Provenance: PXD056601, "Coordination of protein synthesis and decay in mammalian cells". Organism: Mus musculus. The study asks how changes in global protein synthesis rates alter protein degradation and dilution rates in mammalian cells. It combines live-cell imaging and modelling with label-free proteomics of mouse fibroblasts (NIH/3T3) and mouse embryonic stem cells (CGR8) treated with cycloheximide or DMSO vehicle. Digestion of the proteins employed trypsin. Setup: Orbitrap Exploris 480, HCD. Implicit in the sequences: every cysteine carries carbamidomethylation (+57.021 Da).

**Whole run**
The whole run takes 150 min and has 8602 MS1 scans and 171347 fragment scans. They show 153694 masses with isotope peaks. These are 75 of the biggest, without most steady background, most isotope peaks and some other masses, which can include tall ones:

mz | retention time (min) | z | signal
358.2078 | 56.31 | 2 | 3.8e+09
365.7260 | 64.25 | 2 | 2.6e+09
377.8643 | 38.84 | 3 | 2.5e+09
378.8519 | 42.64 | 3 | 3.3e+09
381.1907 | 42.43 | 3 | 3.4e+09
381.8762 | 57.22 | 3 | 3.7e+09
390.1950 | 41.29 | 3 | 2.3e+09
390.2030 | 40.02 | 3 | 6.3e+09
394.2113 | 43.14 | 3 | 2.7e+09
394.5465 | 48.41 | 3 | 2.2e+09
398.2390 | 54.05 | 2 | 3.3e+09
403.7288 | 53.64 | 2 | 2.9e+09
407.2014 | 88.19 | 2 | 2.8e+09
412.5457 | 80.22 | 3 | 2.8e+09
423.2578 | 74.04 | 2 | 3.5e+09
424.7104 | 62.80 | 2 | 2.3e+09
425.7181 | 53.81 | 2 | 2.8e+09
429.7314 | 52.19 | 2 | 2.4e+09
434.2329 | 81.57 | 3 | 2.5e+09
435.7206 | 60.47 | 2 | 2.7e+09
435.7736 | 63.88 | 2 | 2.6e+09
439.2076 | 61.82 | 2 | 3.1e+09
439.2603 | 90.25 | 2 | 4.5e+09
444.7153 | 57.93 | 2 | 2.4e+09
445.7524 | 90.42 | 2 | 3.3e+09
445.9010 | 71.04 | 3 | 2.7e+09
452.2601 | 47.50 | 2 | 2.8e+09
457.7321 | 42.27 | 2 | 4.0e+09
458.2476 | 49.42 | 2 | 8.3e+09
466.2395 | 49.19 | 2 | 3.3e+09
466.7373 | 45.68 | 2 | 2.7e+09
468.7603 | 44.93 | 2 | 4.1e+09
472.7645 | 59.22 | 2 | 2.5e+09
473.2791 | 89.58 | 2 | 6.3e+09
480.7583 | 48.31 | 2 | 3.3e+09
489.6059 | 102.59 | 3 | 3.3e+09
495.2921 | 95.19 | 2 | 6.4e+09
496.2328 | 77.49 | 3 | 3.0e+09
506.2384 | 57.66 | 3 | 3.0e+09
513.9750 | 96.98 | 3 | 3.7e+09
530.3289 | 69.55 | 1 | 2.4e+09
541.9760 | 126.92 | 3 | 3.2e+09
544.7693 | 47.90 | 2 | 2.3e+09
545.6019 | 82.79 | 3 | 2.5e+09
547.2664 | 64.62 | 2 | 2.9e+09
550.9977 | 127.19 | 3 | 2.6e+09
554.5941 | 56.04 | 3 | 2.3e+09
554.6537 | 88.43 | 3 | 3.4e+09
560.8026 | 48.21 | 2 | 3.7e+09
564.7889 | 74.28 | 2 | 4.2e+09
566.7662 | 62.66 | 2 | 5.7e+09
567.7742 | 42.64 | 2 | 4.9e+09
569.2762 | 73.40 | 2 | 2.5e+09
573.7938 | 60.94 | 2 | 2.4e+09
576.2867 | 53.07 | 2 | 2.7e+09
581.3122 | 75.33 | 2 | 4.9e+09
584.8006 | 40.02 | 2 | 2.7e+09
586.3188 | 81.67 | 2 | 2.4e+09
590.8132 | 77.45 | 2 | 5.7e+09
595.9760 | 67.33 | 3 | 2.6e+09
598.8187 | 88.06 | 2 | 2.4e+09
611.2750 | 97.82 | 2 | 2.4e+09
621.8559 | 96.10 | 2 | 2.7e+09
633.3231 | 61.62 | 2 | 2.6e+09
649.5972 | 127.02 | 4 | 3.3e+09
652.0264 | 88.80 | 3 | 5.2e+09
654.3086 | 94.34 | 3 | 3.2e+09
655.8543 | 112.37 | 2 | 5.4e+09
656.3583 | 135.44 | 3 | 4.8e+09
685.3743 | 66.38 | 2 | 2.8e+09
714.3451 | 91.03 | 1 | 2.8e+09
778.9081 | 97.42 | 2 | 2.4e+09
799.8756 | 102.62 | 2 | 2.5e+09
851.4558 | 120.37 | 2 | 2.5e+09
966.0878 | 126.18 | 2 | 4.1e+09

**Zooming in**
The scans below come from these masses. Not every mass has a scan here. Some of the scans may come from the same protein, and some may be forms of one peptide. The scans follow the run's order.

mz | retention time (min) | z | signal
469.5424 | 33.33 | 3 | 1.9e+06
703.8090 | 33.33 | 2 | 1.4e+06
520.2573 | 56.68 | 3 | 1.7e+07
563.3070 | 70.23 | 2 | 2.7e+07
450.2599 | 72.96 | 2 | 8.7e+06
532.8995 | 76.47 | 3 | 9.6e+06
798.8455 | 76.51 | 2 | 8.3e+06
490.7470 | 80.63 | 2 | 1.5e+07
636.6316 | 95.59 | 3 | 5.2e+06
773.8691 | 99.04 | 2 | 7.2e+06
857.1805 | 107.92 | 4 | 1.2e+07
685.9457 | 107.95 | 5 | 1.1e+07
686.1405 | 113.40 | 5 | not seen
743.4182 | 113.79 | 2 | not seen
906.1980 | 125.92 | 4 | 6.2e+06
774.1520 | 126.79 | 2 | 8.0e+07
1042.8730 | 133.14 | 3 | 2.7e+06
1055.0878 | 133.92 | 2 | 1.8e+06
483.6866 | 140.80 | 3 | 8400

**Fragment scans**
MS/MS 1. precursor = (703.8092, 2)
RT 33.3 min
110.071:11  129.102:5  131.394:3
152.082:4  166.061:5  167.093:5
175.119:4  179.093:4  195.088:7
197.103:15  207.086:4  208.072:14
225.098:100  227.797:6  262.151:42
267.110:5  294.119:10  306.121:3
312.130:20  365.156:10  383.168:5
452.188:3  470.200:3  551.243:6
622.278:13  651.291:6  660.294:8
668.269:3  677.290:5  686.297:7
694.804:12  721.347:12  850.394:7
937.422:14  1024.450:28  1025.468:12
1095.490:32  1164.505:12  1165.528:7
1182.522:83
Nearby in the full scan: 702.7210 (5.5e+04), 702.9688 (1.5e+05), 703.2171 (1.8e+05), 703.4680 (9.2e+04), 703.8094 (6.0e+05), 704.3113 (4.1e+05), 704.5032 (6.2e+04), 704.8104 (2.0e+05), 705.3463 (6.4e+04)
Peak identities: b2+ 225.098, y12+ 1182.522, y2+ 262.151, y11+ 1095.490, y10+ 1024.450, b3+ 312.130, a2+ 197.103, y9+ 937.422, y6+ 622.278, y7+ 721.347, y12-H2O+ 1164.505, prec-H2O++ 694.804, imm H 110.071, b3-H2O+ 294.119, b4-H2O+ 365.156, y13++ 660.294, y8+ 850.394, y5+ 551.243, y13-H2O++ 651.291, b4+ 383.168, b2-H2O+ 207.086, y1+ 175.119, b5+ 470.200, b5-H2O+ 452.188, b7-H2O+ 668.269
Candidates:
#1 SHSASSEVASSDSR 99%

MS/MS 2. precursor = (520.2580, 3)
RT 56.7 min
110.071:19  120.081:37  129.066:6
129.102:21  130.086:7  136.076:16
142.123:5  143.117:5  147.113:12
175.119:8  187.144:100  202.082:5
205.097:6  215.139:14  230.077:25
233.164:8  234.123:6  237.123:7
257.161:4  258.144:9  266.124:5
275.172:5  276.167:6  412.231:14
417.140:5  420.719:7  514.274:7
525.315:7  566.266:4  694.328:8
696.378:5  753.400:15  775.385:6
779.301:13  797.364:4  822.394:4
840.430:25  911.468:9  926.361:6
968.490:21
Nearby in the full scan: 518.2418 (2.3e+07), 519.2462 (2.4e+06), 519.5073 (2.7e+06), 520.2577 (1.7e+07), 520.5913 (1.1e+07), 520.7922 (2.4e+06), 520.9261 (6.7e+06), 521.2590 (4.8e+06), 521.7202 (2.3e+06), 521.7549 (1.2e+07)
Peak identities: a2+ 187.144, imm F 120.081, y8+ 840.430, internal DN 230.077, y10+ 968.490, y1-H2O+ 129.102, imm H 110.071, y7+ 753.400, b2+ 215.139, y3+ 412.231, y1+ 147.113, y2-NH3+ 258.144, y9+ 911.468, y4+ 525.315, y1-NH3+ 130.086, y8++ 420.719, internal GA 129.066, internal FG 205.097, y6+ 696.378, internal HQ 266.124, y2+ 275.172, internal SGG 202.082, y2-H2O+ 257.161
Candidates:
#1 TIDNFGASGGNLHQK 99%

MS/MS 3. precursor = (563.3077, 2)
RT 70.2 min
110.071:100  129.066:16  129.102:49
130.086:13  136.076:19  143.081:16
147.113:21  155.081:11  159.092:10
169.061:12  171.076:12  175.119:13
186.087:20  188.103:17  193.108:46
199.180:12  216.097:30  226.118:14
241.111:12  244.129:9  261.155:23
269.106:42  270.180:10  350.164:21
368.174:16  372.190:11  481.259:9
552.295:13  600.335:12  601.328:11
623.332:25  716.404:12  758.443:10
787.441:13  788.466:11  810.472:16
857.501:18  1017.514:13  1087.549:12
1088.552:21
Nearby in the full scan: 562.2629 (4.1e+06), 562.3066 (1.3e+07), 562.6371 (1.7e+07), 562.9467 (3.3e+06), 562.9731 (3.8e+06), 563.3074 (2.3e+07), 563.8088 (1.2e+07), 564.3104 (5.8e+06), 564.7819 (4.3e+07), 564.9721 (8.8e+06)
Peak identities: imm H 110.071, y1-H2O+ 129.102, b2+ 269.106, b6+ 623.332, y2+ 261.155, b3-H2O+ 350.164, y1+ 147.113, y8+ 857.501, b3+ 368.174, internal AA 143.081, y1-NH3+ 130.086, b5+ 552.295, a2+ 241.111, y3-H2O+ 372.190, y7+ 758.443, b4+ 481.259, y2-NH3+ 244.129
Candidates:
#1 HMVLAALENK 99%

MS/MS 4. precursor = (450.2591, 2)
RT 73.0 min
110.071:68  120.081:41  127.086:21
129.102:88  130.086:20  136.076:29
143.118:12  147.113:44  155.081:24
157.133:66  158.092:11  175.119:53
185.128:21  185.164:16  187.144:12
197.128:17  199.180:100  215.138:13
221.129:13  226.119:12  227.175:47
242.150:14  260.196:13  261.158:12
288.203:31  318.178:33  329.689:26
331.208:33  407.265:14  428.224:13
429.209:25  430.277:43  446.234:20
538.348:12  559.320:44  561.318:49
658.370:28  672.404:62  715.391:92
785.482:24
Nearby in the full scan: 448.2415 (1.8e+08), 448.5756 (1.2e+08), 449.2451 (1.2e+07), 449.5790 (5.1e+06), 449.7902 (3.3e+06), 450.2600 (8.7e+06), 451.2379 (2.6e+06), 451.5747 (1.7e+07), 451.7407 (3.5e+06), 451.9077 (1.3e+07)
Peak identities: y7+ 715.391, a2+ 157.133, y1+ 175.119, y5+ 561.318, y4+ 430.277, y3+ 331.208, y6+ 658.370, y6++ 329.689, b2+ 185.128, b3+ 242.150, y1-NH3+ 158.092
Candidates:
#1 ALGPMVVGR 99%
Apparently also in the isolation window: ILILQGNK (2+), giving y1+ 147.113, b2+ 227.175, y2+ 261.158, y3+ 318.178, y4+ 446.234, y5+ 559.320, y6+ 672.404, y7+ 785.482

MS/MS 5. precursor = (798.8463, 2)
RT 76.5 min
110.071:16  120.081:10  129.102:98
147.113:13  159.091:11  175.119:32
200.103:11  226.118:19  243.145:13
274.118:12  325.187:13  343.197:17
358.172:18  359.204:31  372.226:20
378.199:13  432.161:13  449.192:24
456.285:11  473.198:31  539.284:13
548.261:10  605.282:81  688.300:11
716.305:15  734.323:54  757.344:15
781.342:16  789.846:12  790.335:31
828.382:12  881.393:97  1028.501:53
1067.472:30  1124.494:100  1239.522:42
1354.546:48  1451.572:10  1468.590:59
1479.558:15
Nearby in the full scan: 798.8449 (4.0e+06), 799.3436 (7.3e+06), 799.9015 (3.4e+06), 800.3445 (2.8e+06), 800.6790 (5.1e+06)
Peak identities: y9+ 1124.494, y7+ 881.393, y5+ 605.282, y12+ 1468.590, y6+ 734.323, y11+ 1354.546, y10+ 1239.522, y1+ 175.119, prec-NH3++ 790.335, b4+ 473.198, y8+ 1067.472, y3+ 449.192, b2-NH3+ 226.118, b3+ 358.172, b6+ 716.305, b2+ 243.145, y3-NH3+ 432.161, prec-H2O++ 789.846, a6+ 688.300, imm W 159.091, y4+ 548.261, y12-NH3+ 1451.572, imm F 120.081
Candidates:
#1 KNDDGWFEGVCNR 99%

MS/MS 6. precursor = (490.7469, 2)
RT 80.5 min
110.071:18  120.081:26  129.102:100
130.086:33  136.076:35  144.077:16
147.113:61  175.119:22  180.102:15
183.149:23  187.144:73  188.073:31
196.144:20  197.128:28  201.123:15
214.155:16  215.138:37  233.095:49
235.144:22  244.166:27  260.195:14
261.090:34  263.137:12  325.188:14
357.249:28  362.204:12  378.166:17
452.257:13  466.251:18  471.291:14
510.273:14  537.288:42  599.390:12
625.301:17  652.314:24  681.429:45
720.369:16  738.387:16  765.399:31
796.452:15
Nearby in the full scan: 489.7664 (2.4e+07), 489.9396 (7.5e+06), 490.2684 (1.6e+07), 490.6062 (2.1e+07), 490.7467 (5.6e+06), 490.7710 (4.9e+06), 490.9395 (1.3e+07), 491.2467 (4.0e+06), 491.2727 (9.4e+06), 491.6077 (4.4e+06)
Peak identities: none made
Candidates: none found

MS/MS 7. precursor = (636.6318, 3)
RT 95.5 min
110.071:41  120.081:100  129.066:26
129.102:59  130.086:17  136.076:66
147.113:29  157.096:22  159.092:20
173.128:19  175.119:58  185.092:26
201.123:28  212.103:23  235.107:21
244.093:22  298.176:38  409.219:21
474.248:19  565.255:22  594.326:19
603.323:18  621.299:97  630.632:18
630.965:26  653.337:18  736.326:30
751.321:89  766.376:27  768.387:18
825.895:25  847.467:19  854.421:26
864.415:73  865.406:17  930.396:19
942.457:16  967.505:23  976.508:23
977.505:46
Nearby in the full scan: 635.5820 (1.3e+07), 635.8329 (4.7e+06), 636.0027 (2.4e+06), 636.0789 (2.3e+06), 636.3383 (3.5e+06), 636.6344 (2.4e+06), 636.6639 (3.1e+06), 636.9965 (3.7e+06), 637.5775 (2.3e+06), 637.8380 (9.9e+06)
Peak identities: y6+ 751.321, y7+ 864.415, imm Y 136.076, y1+ 175.119, b2+ 212.103, y4+ 565.255, b9+ 930.396
Candidates:
#1 NPGYPQSEGLLGECMVR via the M+1 peak 90%

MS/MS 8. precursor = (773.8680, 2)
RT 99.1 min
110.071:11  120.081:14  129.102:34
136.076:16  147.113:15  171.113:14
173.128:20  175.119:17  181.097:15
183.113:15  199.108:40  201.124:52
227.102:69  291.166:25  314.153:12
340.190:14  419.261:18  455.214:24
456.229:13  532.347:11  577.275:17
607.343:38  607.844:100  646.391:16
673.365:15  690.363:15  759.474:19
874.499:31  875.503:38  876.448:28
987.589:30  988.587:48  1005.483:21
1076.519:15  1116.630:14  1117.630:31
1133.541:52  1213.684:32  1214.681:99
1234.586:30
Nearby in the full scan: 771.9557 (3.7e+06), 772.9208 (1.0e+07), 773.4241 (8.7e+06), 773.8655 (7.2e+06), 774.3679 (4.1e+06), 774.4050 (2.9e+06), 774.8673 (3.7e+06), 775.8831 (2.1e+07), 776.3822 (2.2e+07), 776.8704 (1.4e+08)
Peak identities: y10+ 1133.541, y11+ 1234.586, y7+ 876.448, y8+ 1005.483, y1+ 175.119, y5+ 577.275, y9+ 1076.519, y6+ 690.363
Candidates:
#1 GGPTTGAEWLAMEAR 99%
Apparently also in the isolation window: ISMPEIDLNLKGSK (2+), giving y1+ 147.113, b2+ 201.124, y3+ 291.166, y4+ 419.261, y5+ 532.347, y6+ 646.391, y7+ 759.474, y8+ 874.499, y9+ 987.589, y10+ 1116.630, y11+ 1213.684

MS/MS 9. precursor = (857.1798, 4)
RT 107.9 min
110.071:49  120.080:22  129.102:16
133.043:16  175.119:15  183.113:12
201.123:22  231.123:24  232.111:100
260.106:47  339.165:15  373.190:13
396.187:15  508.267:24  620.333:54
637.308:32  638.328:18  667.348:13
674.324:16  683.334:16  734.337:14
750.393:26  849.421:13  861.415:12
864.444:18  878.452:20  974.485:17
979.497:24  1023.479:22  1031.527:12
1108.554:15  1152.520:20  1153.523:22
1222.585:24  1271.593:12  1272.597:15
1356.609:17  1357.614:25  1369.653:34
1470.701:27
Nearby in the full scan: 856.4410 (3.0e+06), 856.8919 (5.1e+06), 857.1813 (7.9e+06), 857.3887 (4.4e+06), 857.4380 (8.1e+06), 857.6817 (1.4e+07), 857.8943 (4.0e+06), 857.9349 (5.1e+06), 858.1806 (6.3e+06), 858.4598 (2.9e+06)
Peak identities: a2+ 232.111, b5-H2O+ 620.333, imm H 110.071, b2+ 260.106, y10+ 1369.653, y4+ 637.308, y11+ 1470.701, y5+ 750.393, y7+ 979.497, y3+ 508.267, y9+ 1222.585, imm F 120.080, y6+ 878.452, y15++ 974.485, b12++ 683.334, a1+ 133.043, b12-H2O++ 674.324, y8+ 1108.554, y1+ 175.119, b3+ 373.190
Candidates:
#1 CVIKHPNGTQETILLNHTFNETQIEWFR 99%

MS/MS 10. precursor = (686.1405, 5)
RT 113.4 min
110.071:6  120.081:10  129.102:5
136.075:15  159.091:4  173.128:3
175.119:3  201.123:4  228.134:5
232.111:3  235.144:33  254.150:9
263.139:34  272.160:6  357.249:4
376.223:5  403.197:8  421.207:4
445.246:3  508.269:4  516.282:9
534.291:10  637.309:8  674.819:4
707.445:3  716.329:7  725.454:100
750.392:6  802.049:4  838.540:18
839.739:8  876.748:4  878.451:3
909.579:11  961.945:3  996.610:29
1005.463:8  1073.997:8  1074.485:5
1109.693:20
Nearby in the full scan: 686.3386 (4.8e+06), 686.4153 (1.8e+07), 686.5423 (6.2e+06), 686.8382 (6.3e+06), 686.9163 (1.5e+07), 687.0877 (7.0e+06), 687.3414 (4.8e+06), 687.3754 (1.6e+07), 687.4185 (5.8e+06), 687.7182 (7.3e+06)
Peak identities: imm F 120.081, y4+ 637.309, y5+ 750.392, imm H 110.071, imm W 159.091, y3+ 508.269, b12-H2O++ 674.819, y6+ 878.451, y1+ 175.119, a2+ 232.111
Candidates:
#1 CVIKHPN[+0.9840]GTQETILLNHTFNETQIEWFR 30%
#2 CVIKHPNGTQETILLN[+0.9840]HTFNETQIEWFR 5%
#3 CVIKHPNGTQETILLNHTFN[+0.9840]ETQIEWFR 5%
The fragments leave the site open.

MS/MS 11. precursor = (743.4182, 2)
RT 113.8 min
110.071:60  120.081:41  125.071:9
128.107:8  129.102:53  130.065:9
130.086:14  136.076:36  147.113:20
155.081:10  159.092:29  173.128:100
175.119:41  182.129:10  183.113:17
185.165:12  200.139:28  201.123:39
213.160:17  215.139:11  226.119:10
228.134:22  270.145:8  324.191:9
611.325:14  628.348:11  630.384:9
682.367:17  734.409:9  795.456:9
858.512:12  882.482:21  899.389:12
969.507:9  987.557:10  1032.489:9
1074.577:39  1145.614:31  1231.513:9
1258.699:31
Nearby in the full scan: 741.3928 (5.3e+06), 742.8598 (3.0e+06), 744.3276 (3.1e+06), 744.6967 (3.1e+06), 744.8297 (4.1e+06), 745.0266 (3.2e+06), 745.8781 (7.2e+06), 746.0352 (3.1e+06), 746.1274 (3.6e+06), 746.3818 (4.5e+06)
Peak identities: y1+ 175.119, y10+ 1074.577, y12+ 1258.699, y11+ 1145.614, a2+ 200.139, b2+ 228.134, y8+ 858.512, prec-H2O++ 734.409, b3-NH3+ 324.191
Candidates:
#1 QVLASEEVTALLGR 99%

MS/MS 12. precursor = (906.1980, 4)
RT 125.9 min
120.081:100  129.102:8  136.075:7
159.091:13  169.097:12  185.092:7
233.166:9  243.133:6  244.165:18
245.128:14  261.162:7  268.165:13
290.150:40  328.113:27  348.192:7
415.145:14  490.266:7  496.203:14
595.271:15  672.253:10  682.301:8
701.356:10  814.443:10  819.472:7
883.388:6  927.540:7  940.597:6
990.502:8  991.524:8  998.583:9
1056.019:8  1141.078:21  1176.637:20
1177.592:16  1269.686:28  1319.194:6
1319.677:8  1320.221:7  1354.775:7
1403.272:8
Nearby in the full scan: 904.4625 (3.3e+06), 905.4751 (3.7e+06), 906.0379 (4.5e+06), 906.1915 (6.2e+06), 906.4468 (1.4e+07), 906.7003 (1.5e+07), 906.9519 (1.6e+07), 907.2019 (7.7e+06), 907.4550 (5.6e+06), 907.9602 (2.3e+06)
Peak identities: imm F 120.081, b3+ 290.150, internal PDD 328.113, y21++ 1141.078, y2+ 244.165, internal PDDPAV 595.271, internal PDDPA 496.203, internal SPDD 415.145, imm W 159.091, internal PAV 268.165, internal PA 169.097, y7+ 814.443, y6+ 701.356, internal FL-CO 233.166, y1-H2O+ 129.102, y18++ 990.502, y19++ 1056.019, internal SP 185.092, y8+ 927.540, y12+ 1354.775, internal FL 261.162, internal FLS 348.192, b5+ 490.266
Candidates:
#1 AAFLSPDDPAVWAGLMAACHADDKLALLNNTQPK 90%

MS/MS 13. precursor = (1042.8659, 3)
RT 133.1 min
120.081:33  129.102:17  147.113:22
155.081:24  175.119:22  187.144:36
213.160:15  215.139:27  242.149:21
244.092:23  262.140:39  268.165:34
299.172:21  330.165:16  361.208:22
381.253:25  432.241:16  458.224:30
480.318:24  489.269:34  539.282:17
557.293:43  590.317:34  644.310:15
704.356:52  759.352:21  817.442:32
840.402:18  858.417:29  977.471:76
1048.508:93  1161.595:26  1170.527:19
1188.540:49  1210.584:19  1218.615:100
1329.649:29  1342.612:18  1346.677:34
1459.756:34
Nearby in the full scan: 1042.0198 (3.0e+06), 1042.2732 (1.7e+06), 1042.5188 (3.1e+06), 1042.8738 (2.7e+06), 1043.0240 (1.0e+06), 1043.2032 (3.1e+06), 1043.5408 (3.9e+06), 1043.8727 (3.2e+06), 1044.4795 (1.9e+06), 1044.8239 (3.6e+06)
Peak identities: y12+ 1218.615, y10+ 1048.508, y9+ 977.471, y7+ 704.356, b11+ 1188.540, b5+ 557.293, y2+ 262.140, a2+ 187.144, y6+ 590.317, internal PGL 268.165, y13+ 1346.677, y14+ 1459.756, y5+ 489.269, y8+ 817.442, b4+ 458.224, y13-NH3+ 1329.649, b8+ 858.417, b2+ 215.139, y11+ 1161.595, internal PGLLV 480.318, internal PG 155.081, internal DQ 244.092, y3+ 361.208, y1+ 147.113, internal LQG 299.172, internal LQ 242.149, b7+ 759.352, b11-H2O+ 1170.527, b8-H2O+ 840.402, b13+ 1342.612, y1-H2O+ 129.102, b5-H2O+ 539.282, y4+ 432.241, b3+ 330.165, internal LV 213.160
Candidates:
#1 TLDQVSDVDNTPGLLVLQGLACLNTGAVDK 99%

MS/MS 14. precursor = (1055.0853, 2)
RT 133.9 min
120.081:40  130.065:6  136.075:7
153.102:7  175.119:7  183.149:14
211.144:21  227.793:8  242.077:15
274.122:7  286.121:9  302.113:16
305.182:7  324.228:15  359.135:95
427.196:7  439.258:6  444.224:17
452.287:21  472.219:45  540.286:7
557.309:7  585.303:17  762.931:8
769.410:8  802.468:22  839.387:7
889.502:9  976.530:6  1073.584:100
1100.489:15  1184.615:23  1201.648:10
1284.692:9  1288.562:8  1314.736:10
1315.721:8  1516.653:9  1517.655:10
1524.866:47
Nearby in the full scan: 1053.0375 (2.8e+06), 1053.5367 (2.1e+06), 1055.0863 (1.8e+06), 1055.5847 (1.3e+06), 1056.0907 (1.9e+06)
Peak identities: y11+ 1073.584, b3+ 359.135, y15+ 1524.866, b4+ 472.219, y12-NH3+ 1184.615, y8+ 802.468, internal PLLQ 452.287, internal LP 211.144, b5+ 585.303, a4+ 444.224, b2+ 302.113, internal LLP 324.228, internal LP-CO 183.149, y13+ 1314.736, y12+ 1201.648, y9+ 889.502, y15++ 762.931, a5+ 557.309, y3+ 305.182, a2+ 274.122, y10+ 976.530
Candidates:
#1 DWGLLPLLQPSSPSSLLSAK 99%

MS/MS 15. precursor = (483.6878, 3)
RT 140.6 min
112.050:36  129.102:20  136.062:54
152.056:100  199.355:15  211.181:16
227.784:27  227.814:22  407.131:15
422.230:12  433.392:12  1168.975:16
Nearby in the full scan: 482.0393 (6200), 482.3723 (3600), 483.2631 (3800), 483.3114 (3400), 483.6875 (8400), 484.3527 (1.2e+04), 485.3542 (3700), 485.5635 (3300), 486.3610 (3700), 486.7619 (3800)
Peak identities: none made
Candidates: no confident match

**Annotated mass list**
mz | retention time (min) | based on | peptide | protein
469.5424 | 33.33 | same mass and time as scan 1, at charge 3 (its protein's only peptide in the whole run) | SHSASSEVASSDSR | Luzp1 (rests on one peptide)
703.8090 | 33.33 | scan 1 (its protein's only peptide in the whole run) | SHSASSEVASSDSR | Luzp1 (rests on one peptide)
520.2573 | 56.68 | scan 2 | TIDNFGASGGNLHQK | Skic3
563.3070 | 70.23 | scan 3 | HMVLAALENK | Naa10
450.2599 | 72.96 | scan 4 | ALGPMVVGR | Dtx2
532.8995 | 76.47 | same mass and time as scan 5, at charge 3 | KNDDGWFEGVCNR | Abi1
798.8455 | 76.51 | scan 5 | KNDDGWFEGVCNR | Abi1
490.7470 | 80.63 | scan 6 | no label | -
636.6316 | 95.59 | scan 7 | NPGYPQSEGLLGECMVR via the M+1 peak | Sh3gl1
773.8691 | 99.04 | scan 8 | GGPTTGAEWLAMEAR | Tut1
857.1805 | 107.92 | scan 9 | CVIKHPNGTQETILLNHTFNETQIEWFR | Aco2
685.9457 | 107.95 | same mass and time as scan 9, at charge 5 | CVIKHPNGTQETILLNHTFNETQIEWFR | Aco2
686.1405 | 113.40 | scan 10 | CVIKHPN[+0.9840]GTQETILLNHTFNETQIEWFR (only a guess) | Aco2, if the peptide is right
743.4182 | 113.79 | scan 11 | QVLASEEVTALLGR | Kdm5c
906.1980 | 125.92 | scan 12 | AAFLSPDDPAVWAGLMAACHADDKLALLNNTQPK | Skic3
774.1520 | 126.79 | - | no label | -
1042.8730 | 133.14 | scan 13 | TLDQVSDVDNTPGLLVLQGLACLNTGAVDK | Skic3
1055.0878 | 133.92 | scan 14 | DWGLLPLLQPSSPSSLLSAK | Tut1
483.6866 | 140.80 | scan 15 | no label | -

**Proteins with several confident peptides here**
- Scans 2, 12 and 13: 3 peptides of Superkiller complex protein 3 (Skic3, F8VPK0). These scans cover residues 335-349, 375-404 and 1261-1294 of its 1563 residues.
- Scans 8 and 14: 2 peptides of Speckle targeted PIP5K1A-regulated poly(A) polymerase (Tut1, Q8R3F9). These scans cover residues 591-610 and 789-803 of its 869 residues.